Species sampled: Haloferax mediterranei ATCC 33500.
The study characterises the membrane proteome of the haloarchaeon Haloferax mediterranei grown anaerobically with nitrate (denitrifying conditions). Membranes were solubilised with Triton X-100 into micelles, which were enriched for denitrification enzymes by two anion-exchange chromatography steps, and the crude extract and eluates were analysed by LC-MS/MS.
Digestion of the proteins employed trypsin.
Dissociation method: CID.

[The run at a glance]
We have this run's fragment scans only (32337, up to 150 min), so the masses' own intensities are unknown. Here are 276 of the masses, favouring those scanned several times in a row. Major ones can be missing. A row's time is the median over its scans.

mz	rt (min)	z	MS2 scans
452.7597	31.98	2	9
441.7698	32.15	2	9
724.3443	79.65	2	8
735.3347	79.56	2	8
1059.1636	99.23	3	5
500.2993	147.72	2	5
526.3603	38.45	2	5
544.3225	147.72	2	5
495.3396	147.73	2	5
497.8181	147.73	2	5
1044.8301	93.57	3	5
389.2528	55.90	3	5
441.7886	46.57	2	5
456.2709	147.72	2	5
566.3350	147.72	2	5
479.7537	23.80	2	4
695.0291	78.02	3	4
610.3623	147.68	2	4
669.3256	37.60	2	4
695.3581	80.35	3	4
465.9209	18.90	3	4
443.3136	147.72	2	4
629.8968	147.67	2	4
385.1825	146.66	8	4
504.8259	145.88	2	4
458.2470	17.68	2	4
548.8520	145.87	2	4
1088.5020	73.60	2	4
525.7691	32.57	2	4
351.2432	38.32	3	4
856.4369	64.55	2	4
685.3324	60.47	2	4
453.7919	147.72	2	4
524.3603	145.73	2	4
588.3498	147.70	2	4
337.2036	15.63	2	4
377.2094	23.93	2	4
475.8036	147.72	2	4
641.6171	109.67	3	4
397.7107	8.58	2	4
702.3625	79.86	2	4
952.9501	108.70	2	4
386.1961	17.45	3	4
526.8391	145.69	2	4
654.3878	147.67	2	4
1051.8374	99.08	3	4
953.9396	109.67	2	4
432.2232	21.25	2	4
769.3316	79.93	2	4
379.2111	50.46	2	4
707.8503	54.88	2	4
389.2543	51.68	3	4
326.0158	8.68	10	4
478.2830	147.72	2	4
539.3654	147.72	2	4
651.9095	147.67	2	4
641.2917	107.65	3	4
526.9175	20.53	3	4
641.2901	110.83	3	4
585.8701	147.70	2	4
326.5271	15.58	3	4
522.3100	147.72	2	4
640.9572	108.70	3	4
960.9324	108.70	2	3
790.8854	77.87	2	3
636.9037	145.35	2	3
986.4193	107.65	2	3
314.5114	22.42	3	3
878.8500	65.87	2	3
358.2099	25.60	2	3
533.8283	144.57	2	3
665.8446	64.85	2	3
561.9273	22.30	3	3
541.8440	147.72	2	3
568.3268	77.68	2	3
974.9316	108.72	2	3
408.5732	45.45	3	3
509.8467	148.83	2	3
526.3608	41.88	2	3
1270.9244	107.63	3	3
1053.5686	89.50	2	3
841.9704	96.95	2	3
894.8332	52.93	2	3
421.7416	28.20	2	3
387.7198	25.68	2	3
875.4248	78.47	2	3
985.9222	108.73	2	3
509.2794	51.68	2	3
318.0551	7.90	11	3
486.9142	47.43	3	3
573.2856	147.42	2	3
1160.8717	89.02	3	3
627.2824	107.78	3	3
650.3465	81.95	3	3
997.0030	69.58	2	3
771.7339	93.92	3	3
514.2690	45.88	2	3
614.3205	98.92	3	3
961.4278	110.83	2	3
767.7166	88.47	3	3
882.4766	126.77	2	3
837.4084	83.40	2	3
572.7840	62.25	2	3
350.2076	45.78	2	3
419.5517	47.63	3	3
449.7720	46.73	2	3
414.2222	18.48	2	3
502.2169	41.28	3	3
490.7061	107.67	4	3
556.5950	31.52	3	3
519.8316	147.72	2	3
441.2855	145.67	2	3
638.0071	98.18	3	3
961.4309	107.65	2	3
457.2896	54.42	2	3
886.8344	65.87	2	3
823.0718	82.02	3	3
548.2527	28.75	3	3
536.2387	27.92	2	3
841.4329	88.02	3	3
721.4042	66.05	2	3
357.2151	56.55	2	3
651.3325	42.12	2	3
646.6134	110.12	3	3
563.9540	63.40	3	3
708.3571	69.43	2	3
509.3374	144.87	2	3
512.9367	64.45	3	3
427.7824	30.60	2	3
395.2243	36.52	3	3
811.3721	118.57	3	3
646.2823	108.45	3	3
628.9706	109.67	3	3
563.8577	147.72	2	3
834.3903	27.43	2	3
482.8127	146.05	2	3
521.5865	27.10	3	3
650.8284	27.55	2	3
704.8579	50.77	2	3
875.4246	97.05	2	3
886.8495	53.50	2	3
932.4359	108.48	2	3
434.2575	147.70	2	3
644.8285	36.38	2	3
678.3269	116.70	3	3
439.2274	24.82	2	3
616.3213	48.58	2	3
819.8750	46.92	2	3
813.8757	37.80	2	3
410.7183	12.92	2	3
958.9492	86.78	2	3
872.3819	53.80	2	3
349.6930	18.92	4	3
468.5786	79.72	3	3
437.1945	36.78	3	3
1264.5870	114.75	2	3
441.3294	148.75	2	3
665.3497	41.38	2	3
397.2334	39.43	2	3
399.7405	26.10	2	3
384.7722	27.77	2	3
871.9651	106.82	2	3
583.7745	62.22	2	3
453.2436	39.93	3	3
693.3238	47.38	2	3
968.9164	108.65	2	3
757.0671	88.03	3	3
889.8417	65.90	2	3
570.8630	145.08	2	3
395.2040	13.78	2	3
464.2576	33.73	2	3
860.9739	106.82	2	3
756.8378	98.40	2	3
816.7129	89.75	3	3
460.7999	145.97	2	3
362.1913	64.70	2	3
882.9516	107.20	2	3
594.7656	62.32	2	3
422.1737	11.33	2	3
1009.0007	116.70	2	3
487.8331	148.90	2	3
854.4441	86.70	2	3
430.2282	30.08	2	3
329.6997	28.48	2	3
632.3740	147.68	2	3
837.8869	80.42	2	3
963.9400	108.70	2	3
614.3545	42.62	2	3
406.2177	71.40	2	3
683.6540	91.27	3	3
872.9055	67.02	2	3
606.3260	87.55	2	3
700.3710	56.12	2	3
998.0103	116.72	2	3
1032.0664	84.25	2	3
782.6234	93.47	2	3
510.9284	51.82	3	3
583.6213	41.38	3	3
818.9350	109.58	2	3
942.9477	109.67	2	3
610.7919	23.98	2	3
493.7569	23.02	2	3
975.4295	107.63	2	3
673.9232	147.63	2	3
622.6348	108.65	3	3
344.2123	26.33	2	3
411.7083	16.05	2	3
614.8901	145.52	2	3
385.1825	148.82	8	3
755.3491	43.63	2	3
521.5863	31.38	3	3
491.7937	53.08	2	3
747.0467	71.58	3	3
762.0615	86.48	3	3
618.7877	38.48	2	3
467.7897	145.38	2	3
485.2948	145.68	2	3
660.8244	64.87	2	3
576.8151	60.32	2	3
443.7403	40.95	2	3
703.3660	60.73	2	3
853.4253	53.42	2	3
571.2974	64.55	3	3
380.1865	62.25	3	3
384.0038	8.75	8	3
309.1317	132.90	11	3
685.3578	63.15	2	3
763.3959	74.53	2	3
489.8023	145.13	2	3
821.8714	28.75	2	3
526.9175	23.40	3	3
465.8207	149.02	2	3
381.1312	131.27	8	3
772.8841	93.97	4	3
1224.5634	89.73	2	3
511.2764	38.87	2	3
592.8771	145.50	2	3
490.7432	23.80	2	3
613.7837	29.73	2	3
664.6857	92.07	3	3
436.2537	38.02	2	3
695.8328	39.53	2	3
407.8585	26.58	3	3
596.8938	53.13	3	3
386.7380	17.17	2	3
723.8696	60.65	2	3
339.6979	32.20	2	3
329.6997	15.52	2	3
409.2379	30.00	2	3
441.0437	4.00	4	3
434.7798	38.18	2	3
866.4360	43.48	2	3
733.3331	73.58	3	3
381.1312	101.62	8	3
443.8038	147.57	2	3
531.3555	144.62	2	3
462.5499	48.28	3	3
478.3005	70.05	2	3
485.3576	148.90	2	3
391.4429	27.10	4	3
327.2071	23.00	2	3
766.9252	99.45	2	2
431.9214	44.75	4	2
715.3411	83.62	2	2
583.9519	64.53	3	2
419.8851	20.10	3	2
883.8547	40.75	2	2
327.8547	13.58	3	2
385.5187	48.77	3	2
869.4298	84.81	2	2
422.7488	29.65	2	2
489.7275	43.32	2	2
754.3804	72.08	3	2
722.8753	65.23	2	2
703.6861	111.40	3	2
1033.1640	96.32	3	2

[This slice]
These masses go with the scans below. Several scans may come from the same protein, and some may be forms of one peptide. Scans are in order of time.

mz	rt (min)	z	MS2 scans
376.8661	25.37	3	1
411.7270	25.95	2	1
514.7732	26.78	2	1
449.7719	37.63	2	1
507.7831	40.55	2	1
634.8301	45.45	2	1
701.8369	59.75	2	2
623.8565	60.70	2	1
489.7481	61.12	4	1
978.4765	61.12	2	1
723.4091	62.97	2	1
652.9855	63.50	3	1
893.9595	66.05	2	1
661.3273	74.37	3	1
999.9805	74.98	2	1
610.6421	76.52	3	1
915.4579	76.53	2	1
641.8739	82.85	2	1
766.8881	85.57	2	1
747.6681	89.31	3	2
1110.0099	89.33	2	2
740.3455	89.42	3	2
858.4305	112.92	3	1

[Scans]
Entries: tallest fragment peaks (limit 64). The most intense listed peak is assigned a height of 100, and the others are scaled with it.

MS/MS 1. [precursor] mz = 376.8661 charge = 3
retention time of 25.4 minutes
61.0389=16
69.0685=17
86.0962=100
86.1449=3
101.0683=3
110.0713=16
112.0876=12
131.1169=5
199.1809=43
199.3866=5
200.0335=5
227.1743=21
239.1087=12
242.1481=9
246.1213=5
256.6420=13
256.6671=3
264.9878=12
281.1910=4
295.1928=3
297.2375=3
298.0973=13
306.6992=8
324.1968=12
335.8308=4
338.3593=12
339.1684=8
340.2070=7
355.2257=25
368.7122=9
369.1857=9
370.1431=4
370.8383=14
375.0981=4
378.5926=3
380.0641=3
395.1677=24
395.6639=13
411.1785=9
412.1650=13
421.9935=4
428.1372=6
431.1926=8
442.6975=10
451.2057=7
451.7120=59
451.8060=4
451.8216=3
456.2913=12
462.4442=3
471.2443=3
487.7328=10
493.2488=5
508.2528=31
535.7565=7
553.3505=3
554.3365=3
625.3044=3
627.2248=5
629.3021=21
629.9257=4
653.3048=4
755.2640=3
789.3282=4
Peak assignments: y5 = 629.3021, y6 = 789.3282, y6(2+) = 395.1677, y7(2+) = 451.7120, y8(2+) = 508.2528, y8(3+) = 339.1684, b2 = 227.1743, y7-H2O(2+) = 442.6975, a2 = 199.1809, C[Carbamidomethyl]H internal = 298.0973, LC[Carbamidomethyl]H internal = 411.1785, immonium L/I = 86.0962, immonium H = 110.0713, immonium R-NH3 = 112.0876
What it could be:
  LILC[Carbamidomethyl]HESTR, probability 95%

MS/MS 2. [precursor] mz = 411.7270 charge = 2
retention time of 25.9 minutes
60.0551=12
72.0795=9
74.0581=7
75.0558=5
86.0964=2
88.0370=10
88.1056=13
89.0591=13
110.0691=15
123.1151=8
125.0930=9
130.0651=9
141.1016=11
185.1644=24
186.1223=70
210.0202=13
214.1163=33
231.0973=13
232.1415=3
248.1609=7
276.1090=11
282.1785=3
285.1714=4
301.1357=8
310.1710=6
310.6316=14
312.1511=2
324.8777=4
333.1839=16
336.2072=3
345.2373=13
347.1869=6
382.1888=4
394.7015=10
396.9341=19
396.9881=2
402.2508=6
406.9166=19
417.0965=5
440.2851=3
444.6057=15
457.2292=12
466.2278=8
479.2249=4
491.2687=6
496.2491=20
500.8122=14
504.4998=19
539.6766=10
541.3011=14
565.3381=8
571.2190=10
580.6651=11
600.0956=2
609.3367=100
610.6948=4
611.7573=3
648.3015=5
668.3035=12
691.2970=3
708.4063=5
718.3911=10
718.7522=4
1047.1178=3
Peak assignments: y2 = 232.1415, y3 = 333.1839, y4 = 496.2491, y5 = 609.3367, y6 = 708.4063, b2 = 214.1163, y4-NH3 = 479.2249, b3-NH3 = 310.1710, a2 = 186.1223, immonium V = 72.0795, immonium L/I = 86.0964
What it could be:
  NVLYTGR, probability 99%

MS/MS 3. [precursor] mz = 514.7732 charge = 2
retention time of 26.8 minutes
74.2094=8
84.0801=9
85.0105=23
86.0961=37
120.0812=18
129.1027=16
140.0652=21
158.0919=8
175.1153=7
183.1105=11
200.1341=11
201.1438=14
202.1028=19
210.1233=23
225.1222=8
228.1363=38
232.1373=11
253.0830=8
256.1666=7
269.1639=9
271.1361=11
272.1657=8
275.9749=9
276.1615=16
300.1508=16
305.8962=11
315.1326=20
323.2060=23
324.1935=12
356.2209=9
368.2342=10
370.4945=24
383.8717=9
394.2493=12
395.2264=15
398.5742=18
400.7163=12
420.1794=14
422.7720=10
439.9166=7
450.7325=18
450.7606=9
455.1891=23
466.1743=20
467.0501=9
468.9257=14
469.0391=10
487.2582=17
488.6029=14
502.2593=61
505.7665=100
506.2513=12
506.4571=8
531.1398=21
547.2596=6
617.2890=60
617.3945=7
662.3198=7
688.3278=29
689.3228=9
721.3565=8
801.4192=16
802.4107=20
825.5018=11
Peak assignments: y2 = 276.1615, y4 = 502.2593, y5 = 617.2890, y6 = 688.3278, y7 = 801.4192, b2 = 228.1363, y1-NH3 = 158.0919, b2-H2O = 210.1233, b3-H2O = 323.2060, b3-NH3 = 324.1935, b4-H2O = 394.2493, b4-NH3 = 395.2264, precursor-H2O(2+) = 505.7665, precursor-NH3(2+) = 506.2513, immonium L/I = 86.0961
What it could be:
  QVLADPETR, probability 99%

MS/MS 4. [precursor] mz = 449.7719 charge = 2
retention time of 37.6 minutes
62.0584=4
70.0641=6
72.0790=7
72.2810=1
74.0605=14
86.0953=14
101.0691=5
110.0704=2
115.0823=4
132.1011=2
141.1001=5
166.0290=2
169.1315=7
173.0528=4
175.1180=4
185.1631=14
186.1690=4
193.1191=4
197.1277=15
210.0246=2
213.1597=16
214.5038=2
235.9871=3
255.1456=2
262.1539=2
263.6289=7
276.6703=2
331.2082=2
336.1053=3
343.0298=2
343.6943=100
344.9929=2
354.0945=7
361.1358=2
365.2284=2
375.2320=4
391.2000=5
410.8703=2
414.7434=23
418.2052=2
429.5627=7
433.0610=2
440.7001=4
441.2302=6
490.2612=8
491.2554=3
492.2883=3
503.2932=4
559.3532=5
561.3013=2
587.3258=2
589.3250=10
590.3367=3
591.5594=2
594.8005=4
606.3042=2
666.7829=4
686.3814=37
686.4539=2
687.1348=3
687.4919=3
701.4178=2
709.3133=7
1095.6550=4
Peak assignments: y1 = 175.1180, y2 = 262.1539, y3 = 391.2000, y4 = 490.2612, y5 = 589.3250, y6 = 686.3814, y6(2+) = 343.6943, b2 = 213.1597, a2 = 185.1631, VP-CO internal = 169.1315, VP internal = 197.1277, immonium P = 70.0641, immonium V = 72.0790, immonium L/I = 86.0953
What it could be:
  LVPVVESR, probability 99%

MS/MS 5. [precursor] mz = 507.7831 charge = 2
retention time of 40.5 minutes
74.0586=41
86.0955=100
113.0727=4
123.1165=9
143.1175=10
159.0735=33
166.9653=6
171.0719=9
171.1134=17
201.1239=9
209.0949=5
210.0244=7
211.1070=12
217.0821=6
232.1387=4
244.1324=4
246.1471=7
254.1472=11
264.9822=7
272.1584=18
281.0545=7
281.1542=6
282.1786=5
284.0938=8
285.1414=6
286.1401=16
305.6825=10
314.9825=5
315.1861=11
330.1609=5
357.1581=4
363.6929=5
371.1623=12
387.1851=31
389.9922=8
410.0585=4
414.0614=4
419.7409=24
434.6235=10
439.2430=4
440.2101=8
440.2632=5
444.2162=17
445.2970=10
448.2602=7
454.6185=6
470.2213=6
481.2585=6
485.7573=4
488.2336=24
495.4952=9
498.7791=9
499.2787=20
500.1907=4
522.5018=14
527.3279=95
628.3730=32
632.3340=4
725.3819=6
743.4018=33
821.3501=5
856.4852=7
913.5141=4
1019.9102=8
Peak assignments: y2 = 232.1387, y5 = 527.3279, y6 = 628.3730, y7 = 743.4018, y8 = 856.4852, y9 = 913.5141, b2 = 159.0735, b3 = 272.1584, b4 = 387.1851, b5 = 488.2336, y6-H2O(2+) = 305.6825, y7-H2O = 725.3819, y7-NH3(2+) = 363.6929, y8-H2O(2+) = 419.7409, b3-H2O = 254.1472, b5-H2O = 470.2213, a1 = 74.0586, precursor-H2O(2+) = 498.7791, GL-CO internal = 143.1175, GL internal = 171.1134, DT internal = 217.0821, GLD internal = 286.1401, immonium L/I = 86.0955
What it could be:
  TGLDTPVVGR, probability 99%

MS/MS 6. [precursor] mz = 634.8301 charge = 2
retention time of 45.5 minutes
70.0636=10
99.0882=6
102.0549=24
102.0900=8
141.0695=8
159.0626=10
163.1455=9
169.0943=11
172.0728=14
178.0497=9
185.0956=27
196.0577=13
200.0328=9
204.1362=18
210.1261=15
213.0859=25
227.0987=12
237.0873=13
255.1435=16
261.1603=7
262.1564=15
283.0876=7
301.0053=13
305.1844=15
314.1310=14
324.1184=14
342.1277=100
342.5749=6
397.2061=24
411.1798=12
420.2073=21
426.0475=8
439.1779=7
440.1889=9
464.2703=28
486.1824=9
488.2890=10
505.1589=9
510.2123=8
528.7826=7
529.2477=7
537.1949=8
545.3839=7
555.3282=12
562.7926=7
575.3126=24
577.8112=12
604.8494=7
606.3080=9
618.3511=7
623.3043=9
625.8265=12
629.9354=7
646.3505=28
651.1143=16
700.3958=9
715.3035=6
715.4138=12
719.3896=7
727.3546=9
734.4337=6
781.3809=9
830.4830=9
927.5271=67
Peak assignments: y2 = 204.1362, y3 = 261.1603, y6 = 488.2890, y7 = 575.3126, y8 = 646.3505, y10 = 830.4830, y11 = 927.5271, y11(2+) = 464.2703, y12(2+) = 528.7826, b2 = 213.0859, b3 = 342.1277, b4 = 439.1779, b5 = 510.2123, b6 = 623.3043, b8 = 781.3809, b3-H2O = 324.1184, a2 = 185.0956, a3 = 314.1310, precursor-H2O(2+) = 625.8265, GGG internal = 172.0728, immonium P = 70.0636, immonium E = 102.0549
What it could be:
  DPEPALASGLGGGK, probability 99%

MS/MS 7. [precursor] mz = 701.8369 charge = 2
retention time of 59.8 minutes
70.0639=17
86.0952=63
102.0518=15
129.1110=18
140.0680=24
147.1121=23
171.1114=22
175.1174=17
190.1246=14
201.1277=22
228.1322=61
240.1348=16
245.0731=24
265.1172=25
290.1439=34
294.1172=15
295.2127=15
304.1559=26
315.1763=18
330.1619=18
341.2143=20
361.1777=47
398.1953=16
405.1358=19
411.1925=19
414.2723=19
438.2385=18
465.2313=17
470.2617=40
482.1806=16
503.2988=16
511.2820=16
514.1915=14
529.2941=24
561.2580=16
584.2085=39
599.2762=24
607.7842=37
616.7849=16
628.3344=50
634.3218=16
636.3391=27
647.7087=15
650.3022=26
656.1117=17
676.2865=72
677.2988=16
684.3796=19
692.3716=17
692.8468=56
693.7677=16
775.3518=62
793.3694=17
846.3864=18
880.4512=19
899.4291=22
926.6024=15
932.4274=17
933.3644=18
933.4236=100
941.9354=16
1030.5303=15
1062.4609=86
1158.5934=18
Peak assignments: y1 = 175.1174, y2 = 290.1439, y3 = 361.1777, y5 = 561.2580, y6 = 676.2865, y7 = 775.3518, y8 = 846.3864, y9 = 933.4236, y10 = 1062.4609, y12(2+) = 616.7849, b2 = 171.1114, b3 = 228.1322, b4 = 341.2143, b5 = 470.2617, y12-H2O(2+) = 607.7842, DE internal = 245.0731, LES internal = 330.1619, immonium L/I = 86.0952, immonium R = 129.1110
What it could be:
  GLGLESAVDEAADR, probability 90%

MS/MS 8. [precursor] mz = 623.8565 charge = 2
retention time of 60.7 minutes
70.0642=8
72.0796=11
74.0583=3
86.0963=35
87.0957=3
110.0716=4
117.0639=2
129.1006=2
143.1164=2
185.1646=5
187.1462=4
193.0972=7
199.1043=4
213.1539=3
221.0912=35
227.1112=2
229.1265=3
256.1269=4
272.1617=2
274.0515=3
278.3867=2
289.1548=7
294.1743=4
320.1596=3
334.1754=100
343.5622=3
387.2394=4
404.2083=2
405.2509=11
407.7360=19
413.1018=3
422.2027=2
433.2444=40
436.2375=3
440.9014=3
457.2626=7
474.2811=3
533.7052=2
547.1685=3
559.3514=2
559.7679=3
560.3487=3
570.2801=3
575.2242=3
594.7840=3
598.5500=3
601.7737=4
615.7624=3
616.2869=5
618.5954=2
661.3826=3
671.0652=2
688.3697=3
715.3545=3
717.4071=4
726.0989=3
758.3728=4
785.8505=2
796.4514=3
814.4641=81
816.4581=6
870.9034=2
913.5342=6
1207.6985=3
Peak assignments: y7 = 717.4071, y8 = 814.4641, y8(2+) = 407.7360, y9 = 913.5342, b2 = 221.0912, b3 = 334.1754, b4 = 433.2444, b7 = 688.3697, y1-H2O = 129.1006, y8-H2O = 796.4514, a2 = 193.0972, a4 = 405.2509, PGT internal = 256.1269, immonium P = 70.0642, immonium V = 72.0796, immonium L/I = 86.0963
What it could be:
  GYLVPGTPTLTK, probability 90%

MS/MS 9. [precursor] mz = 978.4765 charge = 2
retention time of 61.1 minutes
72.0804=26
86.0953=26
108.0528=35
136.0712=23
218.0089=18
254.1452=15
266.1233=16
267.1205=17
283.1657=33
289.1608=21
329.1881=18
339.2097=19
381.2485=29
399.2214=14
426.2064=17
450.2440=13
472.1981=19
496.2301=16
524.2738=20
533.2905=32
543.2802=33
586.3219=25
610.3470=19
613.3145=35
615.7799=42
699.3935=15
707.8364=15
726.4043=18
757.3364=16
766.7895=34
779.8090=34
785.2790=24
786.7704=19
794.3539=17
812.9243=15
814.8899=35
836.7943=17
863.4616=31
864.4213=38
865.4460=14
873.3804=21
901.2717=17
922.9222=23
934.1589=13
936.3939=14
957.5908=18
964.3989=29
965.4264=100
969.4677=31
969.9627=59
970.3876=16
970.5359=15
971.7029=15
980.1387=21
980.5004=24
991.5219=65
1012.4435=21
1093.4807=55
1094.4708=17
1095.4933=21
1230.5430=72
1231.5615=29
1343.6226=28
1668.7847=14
Peak assignments: y2 = 289.1608, y8 = 965.4264, y9 = 1093.4807, y10 = 1230.5430, y10(2+) = 615.7799, y11 = 1343.6226, y12(2+) = 707.8364, y14(2+) = 814.8899, y15(2+) = 864.4213, b6 = 613.3145, b7 = 726.4043, b8 = 863.4616, b9 = 991.5219, b5-H2O = 524.2738, precursor-H2O(2+) = 969.4677, precursor-NH3(2+) = 969.9627, HQ internal = 266.1233, VDAL internal = 399.2214, ALHQ internal = 450.2440, immonium V = 72.0804, immonium L/I = 86.0953
What it could be:
  IDVVDALHQPEYTGENR, probability 99%

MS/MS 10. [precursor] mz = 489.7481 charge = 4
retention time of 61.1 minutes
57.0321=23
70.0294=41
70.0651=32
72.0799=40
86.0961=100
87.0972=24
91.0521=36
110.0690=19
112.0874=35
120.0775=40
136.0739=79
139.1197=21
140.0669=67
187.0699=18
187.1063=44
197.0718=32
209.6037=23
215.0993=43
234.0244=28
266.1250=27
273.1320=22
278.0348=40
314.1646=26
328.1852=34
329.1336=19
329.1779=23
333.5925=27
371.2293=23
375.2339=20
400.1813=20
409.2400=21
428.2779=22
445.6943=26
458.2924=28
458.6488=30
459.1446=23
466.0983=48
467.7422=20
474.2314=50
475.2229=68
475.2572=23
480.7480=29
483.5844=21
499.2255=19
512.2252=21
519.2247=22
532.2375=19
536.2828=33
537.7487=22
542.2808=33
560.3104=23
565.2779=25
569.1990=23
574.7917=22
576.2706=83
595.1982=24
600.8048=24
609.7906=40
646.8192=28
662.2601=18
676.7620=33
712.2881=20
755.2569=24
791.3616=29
Peak assignments: y3(2+) = 209.6037, y4 = 475.2229, y5 = 576.2706, b3 = 328.1852, b5 = 542.2808, b4-H2O = 409.2400, immonium P = 70.0651, immonium V = 72.0799, immonium L/I = 86.0961, immonium H = 110.0690, immonium R-NH3 = 112.0874, immonium Y = 136.0739
What it could be:
  IDVVDALHQPEYTGENR, probability 90%

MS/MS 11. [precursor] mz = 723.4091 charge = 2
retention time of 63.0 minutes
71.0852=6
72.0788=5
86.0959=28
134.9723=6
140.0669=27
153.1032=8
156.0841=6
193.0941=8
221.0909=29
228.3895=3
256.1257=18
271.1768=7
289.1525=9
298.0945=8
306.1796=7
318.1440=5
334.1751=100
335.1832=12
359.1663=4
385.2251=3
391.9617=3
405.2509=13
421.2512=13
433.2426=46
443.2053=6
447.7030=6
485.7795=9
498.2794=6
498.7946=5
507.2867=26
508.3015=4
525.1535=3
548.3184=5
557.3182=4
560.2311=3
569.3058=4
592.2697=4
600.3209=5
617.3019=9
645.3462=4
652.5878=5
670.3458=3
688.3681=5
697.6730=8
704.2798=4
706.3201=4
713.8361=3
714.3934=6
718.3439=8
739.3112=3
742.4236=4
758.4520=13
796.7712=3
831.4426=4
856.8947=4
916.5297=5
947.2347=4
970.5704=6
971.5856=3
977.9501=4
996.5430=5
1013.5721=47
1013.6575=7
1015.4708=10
Peak assignments: y6 = 758.4520, y8 = 916.5297, y9 = 1013.5721, y9(2+) = 507.2867, b2 = 221.0909, b3 = 334.1751, b4 = 433.2426, b7 = 688.3681, y7-H2O(2+) = 421.2512, y9-NH3 = 996.5430, y9-H2O(2+) = 498.2794, y10-NH3(2+) = 548.3184, b6-H2O = 569.3058, b7-H2O = 670.3458, a2 = 193.0941, a3 = 306.1796, a4 = 405.2509, precursor-H2O(2+) = 714.3934, immonium V = 72.0788, immonium L/I = 86.0959
What it could be:
  GYLVPGTPTLTK[Carbamyl]R, probability 40%

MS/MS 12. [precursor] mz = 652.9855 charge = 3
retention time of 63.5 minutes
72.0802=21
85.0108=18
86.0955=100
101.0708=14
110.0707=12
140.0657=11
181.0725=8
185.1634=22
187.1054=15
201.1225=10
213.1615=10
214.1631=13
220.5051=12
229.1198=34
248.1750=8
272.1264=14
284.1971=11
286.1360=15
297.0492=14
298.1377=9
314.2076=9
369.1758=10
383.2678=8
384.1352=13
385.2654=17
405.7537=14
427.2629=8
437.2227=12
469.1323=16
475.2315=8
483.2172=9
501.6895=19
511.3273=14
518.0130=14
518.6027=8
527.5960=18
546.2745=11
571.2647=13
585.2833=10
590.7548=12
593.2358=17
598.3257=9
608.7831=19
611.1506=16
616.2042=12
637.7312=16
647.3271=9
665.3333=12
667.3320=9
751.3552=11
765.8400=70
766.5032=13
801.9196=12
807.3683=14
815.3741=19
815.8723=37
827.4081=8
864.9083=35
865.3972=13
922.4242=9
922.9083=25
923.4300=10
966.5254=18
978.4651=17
Peak assignments: y8(2+) = 483.2172, y13(2+) = 765.8400, y14(2+) = 815.3741, y15(2+) = 864.9083, y16(2+) = 922.4242, b2 = 229.1198, a2 = 201.1225, VDA internal = 286.1360, immonium V = 72.0802, immonium L/I = 86.0955, immonium H = 110.0707, y14(2+) iso1 = 815.8723
What it could be:
  IDVVDALHQ[Deamidated]PEYTGENR, probability 60%

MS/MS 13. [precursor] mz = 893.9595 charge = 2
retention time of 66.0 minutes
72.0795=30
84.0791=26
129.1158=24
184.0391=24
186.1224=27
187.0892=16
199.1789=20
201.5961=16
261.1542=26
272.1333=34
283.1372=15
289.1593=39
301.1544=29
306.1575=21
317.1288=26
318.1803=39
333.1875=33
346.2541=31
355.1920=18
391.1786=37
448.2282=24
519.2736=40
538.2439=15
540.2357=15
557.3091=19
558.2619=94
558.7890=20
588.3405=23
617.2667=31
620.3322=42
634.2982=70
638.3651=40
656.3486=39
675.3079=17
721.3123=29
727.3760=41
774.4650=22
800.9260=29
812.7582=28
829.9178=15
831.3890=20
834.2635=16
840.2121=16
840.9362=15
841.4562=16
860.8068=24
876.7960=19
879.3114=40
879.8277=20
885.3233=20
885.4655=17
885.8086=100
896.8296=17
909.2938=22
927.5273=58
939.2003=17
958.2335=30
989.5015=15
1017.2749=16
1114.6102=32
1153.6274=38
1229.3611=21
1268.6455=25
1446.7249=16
Peak assignments: y3 = 261.1542, y4 = 318.1803, y11 = 927.5273, y13 = 1153.6274, y14 = 1268.6455, y16(2+) = 727.3760, y17(2+) = 800.9260, b3 = 391.1786, b4 = 519.2736, b5 = 634.2982, y2-H2O = 186.1224, y4-NH3 = 301.1544, y7-H2O = 557.3091, b5-NH3 = 617.2667, a2 = 306.1575
What it could be:
  WFGKDPEPALASGLGGGK, probability 90%

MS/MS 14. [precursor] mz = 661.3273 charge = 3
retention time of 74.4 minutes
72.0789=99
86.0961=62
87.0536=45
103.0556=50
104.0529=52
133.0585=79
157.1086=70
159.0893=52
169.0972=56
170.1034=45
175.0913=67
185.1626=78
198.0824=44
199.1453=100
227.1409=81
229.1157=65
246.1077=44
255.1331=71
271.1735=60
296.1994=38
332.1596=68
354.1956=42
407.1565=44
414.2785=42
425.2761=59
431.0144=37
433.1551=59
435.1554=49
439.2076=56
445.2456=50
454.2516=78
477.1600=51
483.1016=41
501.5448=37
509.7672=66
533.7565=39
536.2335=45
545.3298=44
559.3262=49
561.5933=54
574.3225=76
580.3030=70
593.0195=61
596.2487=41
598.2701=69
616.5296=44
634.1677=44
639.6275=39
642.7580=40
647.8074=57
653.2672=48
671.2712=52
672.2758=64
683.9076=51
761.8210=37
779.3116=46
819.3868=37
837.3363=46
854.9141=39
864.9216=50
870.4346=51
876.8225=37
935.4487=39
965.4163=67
Peak assignments: no ion series assigned
What it could be: no reliable match

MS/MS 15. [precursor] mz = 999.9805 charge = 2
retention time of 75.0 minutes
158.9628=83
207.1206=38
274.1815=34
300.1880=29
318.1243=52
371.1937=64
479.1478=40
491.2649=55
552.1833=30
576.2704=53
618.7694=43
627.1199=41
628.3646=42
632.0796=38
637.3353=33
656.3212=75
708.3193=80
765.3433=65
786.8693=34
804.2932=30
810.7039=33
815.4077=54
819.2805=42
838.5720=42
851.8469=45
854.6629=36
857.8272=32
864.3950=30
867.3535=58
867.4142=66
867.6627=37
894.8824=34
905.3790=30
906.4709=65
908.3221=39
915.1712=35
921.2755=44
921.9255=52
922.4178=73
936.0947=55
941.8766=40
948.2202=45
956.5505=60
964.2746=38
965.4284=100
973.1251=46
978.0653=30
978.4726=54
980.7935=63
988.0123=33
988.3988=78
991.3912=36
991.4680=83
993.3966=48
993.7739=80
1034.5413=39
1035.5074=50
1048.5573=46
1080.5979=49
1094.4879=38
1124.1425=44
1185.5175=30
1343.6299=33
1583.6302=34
Peak assignments: y5 = 576.2704, y8 = 965.4284, y11 = 1343.6299, y13(2+) = 765.3433, y16(2+) = 921.9255, b3 = 371.1937, b6 = 656.3212, b8 = 906.4709, b9 = 1034.5413, precursor-NH3(2+) = 991.4680
What it could be:
  [Carbamyl]-IDVVDALHQPEYTGENR, probability 35%

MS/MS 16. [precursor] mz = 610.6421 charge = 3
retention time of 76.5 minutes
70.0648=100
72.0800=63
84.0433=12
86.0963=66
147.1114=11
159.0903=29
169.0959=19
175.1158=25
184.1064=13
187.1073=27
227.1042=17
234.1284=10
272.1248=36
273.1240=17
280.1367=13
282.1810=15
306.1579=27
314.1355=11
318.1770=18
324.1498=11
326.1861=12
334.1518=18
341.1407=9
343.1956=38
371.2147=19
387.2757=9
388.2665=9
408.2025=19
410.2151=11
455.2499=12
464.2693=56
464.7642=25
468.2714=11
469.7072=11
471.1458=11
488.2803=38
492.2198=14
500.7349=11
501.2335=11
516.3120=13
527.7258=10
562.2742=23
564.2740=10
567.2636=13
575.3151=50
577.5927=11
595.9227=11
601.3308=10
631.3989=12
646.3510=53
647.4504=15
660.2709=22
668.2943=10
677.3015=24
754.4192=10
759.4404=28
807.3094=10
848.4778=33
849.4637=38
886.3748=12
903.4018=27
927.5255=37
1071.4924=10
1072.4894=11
Relative to scan 13, the neutral mass is about 43.00 Da heavier. The peaks in common include scan 13's y4 and y11. Shifted by that mass: that scan's b4 to 562.2742, b5 to 677.3015.
Peak assignments: y1 = 147.1114, y4 = 318.1770, y6 = 488.2803, y7 = 575.3151, y8 = 646.3510, y9 = 759.4404, y11 = 927.5255, y11(2+) = 464.2693, b2 = 334.1518, b4 = 562.2742, b5 = 677.3015, b7 = 903.4018, b8(2+) = 500.7349, b9 = 1071.4924, y2-NH3 = 187.1073, y9-H2O(2+) = 371.2147, b4-NH3(2+) = 273.1240, b5-NH3 = 660.2709, b7-NH3 = 886.3748, b8-NH3(2+) = 492.2198, b9-NH3(2+) = 527.7258, a2 = 306.1579, PA internal = 169.0959, PE internal = 227.1042, PAL internal = 282.1810, ALAS internal = 343.1956, immonium P = 70.0648, immonium E-H2O = 84.0433, immonium L/I = 86.0963, immonium W = 159.0903, b8(2+) iso1 = 501.2335, b9 iso1 = 1072.4894
What it could be:
  WFGK[Carbamyl]DPEPALASGLGGGK, probability 70%
  [Carbamyl]-WFGKDPEPALASGLGGGK, probability 15%
Positional isomers that this scan does not fully resolve.

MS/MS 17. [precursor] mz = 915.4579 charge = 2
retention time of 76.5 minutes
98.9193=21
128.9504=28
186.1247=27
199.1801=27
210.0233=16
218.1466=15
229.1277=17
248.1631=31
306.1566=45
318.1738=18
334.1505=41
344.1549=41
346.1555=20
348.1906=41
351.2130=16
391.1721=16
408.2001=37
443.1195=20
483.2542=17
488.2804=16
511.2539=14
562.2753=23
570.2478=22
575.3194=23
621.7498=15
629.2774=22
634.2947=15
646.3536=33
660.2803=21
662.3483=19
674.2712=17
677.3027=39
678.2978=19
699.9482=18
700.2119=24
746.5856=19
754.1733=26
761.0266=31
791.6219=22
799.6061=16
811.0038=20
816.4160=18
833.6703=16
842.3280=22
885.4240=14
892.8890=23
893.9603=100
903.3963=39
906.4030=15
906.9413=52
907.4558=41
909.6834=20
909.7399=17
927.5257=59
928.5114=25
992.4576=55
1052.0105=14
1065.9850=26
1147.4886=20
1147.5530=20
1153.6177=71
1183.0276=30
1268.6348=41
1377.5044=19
Against scan 13, this peptide measures about 43.00 Da heavier. Recurring here: that scan's b3, y4, y11, y13 and y14. Shifted by that mass: scan 13's b4 to 562.2753, b5 to 677.3027.
Peak assignments: y4 = 318.1738, y6 = 488.2804, y7 = 575.3194, y8 = 646.3536, y11 = 927.5257, y13 = 1153.6177, y14 = 1268.6348, b2 = 334.1505, b3 = 391.1721, b4 = 562.2753, b5 = 677.3027, b7 = 903.3963, y2-H2O = 186.1247, b5-NH3 = 660.2803, a2 = 306.1566, precursor-NH3(2+) = 906.9413, GK[Carbamyl]D internal = 344.1549
What it could be:
  WFGK[Carbamyl]DPEPALASGLGGGK, probability 85%

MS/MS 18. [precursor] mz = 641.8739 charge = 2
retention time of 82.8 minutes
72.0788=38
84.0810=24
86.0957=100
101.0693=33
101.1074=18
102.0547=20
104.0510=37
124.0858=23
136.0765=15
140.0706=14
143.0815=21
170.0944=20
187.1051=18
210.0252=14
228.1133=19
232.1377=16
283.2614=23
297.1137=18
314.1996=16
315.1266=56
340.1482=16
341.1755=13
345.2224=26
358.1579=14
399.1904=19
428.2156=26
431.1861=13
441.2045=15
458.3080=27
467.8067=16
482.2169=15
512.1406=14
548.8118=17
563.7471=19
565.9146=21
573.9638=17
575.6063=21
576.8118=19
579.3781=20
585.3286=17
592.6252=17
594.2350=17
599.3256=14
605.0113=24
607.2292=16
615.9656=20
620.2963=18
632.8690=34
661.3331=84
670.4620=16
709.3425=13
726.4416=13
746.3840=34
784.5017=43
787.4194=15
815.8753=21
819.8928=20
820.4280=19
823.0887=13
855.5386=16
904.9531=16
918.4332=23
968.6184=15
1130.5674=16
Peak assignments: y2 = 232.1377, y3 = 345.2224, y4 = 458.3080, y6 = 670.4620, y7 = 784.5017, y8 = 855.5386, y9 = 968.6184, b3 = 315.1266, b4 = 428.2156, b3-H2O = 297.1137, b5-NH3 = 482.2169, b7-NH3 = 709.3425, a1 = 101.0693, precursor-H2O(2+) = 632.8690, immonium V = 72.0788, immonium L/I = 86.0957, immonium E = 102.0547
What it could be:
  QGELANLVLLGR, probability 90%

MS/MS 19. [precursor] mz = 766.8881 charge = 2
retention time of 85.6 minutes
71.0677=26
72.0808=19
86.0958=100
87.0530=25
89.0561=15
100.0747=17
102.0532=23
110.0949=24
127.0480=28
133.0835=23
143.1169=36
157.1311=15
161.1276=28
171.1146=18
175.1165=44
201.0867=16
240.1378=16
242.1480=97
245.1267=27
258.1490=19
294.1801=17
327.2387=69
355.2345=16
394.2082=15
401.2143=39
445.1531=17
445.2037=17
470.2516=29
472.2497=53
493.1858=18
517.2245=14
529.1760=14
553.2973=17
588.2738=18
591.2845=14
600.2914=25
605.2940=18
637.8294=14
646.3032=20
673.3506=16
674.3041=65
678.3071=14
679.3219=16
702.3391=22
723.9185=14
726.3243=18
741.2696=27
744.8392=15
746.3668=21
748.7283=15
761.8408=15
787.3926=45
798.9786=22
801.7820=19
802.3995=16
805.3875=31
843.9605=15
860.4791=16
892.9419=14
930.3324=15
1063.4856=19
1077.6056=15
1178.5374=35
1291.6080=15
Peak assignments: y1 = 175.1165, y3 = 401.2143, y4 = 472.2497, y6 = 674.3041, y7 = 787.3926, y7(2+) = 394.2082, y9 = 1063.4856, y10 = 1178.5374, y11 = 1291.6080, y11(2+) = 646.3032, b2 = 171.1146, b3 = 242.1480, b4 = 355.2345, b5 = 470.2516, b7 = 746.3668, a2 = 143.1169, a4 = 327.2387, immonium L/I = 86.0958, immonium E = 102.0532
What it could be:
  GLAIDEFLSDAPER, probability 99%

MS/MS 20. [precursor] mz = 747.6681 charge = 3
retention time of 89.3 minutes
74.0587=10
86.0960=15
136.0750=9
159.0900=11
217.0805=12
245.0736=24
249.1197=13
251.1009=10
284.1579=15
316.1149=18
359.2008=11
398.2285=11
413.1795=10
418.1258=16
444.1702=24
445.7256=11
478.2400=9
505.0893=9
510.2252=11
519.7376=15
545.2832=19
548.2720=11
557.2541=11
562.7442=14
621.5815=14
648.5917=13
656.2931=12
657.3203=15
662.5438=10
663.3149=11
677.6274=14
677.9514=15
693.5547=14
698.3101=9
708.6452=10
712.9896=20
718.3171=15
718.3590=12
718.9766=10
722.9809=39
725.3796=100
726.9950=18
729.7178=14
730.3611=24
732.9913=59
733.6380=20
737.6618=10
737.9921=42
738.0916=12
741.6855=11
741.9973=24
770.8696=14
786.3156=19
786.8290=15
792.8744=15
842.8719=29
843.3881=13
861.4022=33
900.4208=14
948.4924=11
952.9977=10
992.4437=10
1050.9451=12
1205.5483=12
Peak assignments: y3 = 359.2008, y4 = 545.2832, y6 = 730.3611, y7 = 861.4022, y10 = 1205.5483, y14(2+) = 842.8719, b2 = 245.0736, b3 = 316.1149, b4 = 444.1702, b5 = 557.2541, y7-H2O = 843.3881, a2 = 217.0805, precursor-NH3(3+) = 741.9973, immonium L/I = 86.0960, immonium W = 159.0900
What it could be:
  DEAQILQSESAWMGQWPSR and a sodium ion in place of a proton (+21.982 Da), position not fixed by the fragments, probability 90%

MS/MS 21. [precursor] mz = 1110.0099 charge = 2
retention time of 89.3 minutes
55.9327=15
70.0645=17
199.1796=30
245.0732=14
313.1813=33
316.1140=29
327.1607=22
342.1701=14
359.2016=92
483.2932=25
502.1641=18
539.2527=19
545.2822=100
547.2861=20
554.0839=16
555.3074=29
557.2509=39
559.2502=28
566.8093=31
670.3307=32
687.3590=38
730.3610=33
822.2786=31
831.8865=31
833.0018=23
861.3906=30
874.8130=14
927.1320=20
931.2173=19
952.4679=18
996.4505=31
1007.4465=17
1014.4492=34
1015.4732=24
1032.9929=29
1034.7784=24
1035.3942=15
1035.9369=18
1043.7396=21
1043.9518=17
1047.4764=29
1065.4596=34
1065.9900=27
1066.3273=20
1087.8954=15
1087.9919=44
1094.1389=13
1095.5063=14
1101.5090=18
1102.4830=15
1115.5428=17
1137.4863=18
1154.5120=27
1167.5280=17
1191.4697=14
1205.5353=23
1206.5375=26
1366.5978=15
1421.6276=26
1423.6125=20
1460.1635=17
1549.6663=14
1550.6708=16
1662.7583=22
Compared with scan 20, this peptide measures about 21.98 Da lighter. The peaks in common include that scan's b2, b3, b5, y3, y4, y6, y7 and y10. Moved by the same mass, divided by the ion's charge: scan 20's y14(2+) to 831.8865.
Peak assignments: y3 = 359.2016, y4 = 545.2822, y6 = 730.3610, y7 = 861.3906, y8 = 1047.4764, y10 = 1205.5353, y12 = 1421.6276, y13 = 1549.6663, y14 = 1662.7583, y14(2+) = 831.8865, y16(2+) = 952.4679, b2 = 245.0732, b3 = 316.1140, b5 = 557.2509, b6 = 670.3307, b9 = 1014.4492, b10 = 1101.5090, y3-NH3 = 342.1701, b5-H2O = 539.2527, b9-H2O = 996.4505, b11-H2O = 1154.5120, QILQ internal = 483.2932, immonium P = 70.0645, y10 iso1 = 1206.5375, y13 iso1 = 1550.6708
What it could be:
  DEAQILQSESAWMGQWPSR, probability 99%

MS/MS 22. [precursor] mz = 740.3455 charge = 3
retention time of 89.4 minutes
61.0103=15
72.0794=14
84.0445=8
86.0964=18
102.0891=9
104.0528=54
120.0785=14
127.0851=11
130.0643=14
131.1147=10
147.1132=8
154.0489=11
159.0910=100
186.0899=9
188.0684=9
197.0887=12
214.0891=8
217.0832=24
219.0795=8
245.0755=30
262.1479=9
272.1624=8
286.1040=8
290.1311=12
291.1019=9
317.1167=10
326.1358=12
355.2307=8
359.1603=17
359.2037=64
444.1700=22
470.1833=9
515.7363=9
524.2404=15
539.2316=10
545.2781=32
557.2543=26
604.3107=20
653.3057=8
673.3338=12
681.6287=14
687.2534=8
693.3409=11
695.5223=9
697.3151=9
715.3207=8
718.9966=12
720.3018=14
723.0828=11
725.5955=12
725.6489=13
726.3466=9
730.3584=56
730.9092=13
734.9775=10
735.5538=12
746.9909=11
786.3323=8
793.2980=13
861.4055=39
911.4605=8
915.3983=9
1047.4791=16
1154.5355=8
Same neutral mass as scan 21, at another charge and at about the same time. Shared peaks include scan 21's b2, b5, y3, y4, y6, y7 and y8.
Peak assignments: y2 = 262.1479, y3 = 359.2037, y4 = 545.2781, y5 = 673.3338, y6 = 730.3584, y7 = 861.4055, y8 = 1047.4791, y8(2+) = 524.2404, b2 = 245.0755, b4 = 444.1700, b5 = 557.2543, y8-NH3(2+) = 515.7363, b6-NH3 = 653.3057, b11-H2O = 1154.5355, a2 = 217.0832, QIL internal = 355.2307, immonium E-H2O = 84.0445, immonium L/I = 86.0964, immonium M = 104.0528, immonium W = 159.0910
What it could be:
  DEAQILQSESAWMGQWPSR, probability 99%

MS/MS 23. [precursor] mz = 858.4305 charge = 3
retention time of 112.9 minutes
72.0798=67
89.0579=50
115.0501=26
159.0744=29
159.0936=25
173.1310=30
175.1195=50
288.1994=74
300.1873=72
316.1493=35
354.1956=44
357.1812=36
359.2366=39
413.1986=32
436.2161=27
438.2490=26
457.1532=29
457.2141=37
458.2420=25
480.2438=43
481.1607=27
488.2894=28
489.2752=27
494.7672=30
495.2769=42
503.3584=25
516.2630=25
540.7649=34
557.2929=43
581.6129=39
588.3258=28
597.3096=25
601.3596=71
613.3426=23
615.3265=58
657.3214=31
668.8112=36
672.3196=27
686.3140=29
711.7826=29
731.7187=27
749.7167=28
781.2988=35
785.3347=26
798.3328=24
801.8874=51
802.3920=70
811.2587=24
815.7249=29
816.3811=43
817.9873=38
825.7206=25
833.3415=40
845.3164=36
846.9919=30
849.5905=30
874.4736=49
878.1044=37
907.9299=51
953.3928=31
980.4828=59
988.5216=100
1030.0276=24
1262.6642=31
Peak assignments: y1 = 175.1195, y2 = 288.1994, y3 = 359.2366, y4 = 488.2894, y5 = 601.3596, y7 = 874.4736, y8 = 988.5216, y8(2+) = 494.7672, y14(2+) = 801.8874, b3 = 300.1873, b5 = 516.2630, b6 = 615.3265, b6-H2O = 597.3096, a2 = 173.1310, VTD internal = 316.1493, DPED internal = 457.1532, immonium V = 72.0798, y14(2+) iso1 = 802.3920
What it could be:
  SLVTDVGLADPEDSSVNC[Carbamidomethyl]LLEALR, probability 90%

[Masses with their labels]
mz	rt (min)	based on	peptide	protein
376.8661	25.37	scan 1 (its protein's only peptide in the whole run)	LILC[Carbamidomethyl]HESTR	DUF1611 domain-containing protein (I3R7X9) (rests on one peptide)
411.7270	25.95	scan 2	NVLYTGR	DUF373 family protein (I3R1B7)
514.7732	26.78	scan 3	QVLADPETR	DUF373 family protein (I3R1B7)
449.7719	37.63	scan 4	LVPVVESR	DUF373 family protein (I3R2W7)
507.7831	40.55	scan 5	TGLDTPVVGR	DUF373 family protein (I3R1B7)
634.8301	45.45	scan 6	DPEPALASGLGGGK	Uncharacterized protein (I3R9K6)
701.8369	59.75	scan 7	GLGLESAVDEAADR	DUF373 family protein (I3R1B7)
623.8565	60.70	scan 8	GYLVPGTPTLTK	Uncharacterized protein (I3R9K6)
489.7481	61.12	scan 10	IDVVDALHQPEYTGENR	Uncharacterized protein (I3R9K6)
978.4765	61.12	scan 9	IDVVDALHQPEYTGENR	Uncharacterized protein (I3R9K6)
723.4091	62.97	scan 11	GYLVPGTPTLTK[Carbamyl]R (only a guess)	Uncharacterized protein (I3R9K6), if the peptide is right
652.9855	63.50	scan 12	IDVVDALHQ[Deamidated]PEYTGENR (uncertain)	Uncharacterized protein (I3R9K6), if the peptide is right
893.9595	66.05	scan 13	WFGKDPEPALASGLGGGK	Uncharacterized protein (I3R9K6)
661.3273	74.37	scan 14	unlabelled	-
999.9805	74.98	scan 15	[Carbamyl]-IDVVDALHQPEYTGENR (only a guess)	Uncharacterized protein (I3R9K6), if the peptide is right
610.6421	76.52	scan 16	WFGK[Carbamyl]DPEPALASGLGGGK (site uncertain)	Uncharacterized protein (I3R9K6)
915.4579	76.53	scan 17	WFGK[Carbamyl]DPEPALASGLGGGK	Uncharacterized protein (I3R9K6)
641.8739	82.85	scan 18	QGELANLVLLGR	DUF373 family protein (I3R2W7)
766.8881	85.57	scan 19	GLAIDEFLSDAPER	DUF373 family protein (I3R2W7)
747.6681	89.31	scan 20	DEAQILQSESAWMGQWPSR + a sodium ion in place of a proton (+21.982 Da) (site open)	Uncharacterized protein (I3R9K6)
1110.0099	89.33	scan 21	DEAQILQSESAWMGQWPSR	Uncharacterized protein (I3R9K6)
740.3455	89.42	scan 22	DEAQILQSESAWMGQWPSR	Uncharacterized protein (I3R9K6)
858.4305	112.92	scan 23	SLVTDVGLADPEDSSVNC[Carbamidomethyl]LLEALR	DUF373 family protein (I3R2W7)

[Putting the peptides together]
- Scans 2, 3, 5 and 7: 4 peptides of DUF373 family protein (HFX_0288, I3R1B7). These scans cover residues 17-26, 150-158, 204-217 and 220-226 of its 377 residues.
- Scans 4, 18, 19 and 23: 4 peptides of DUF373 family protein (HFX_0856, I3R2W7). These scans cover residues 32-55, 114-121, 197-210 and 319-330 of its 379 residues.
- Scans 6, 8, 9, 10, 13, 16, 17, 20, 21 and 22: 5 peptides of Uncharacterized protein (HFX_5081, I3R9K6). These scans cover residues 3-19, 61-72, 82-99 and 222-240 of its 327 residues. Scans 11, 12 and 15 may belong here too.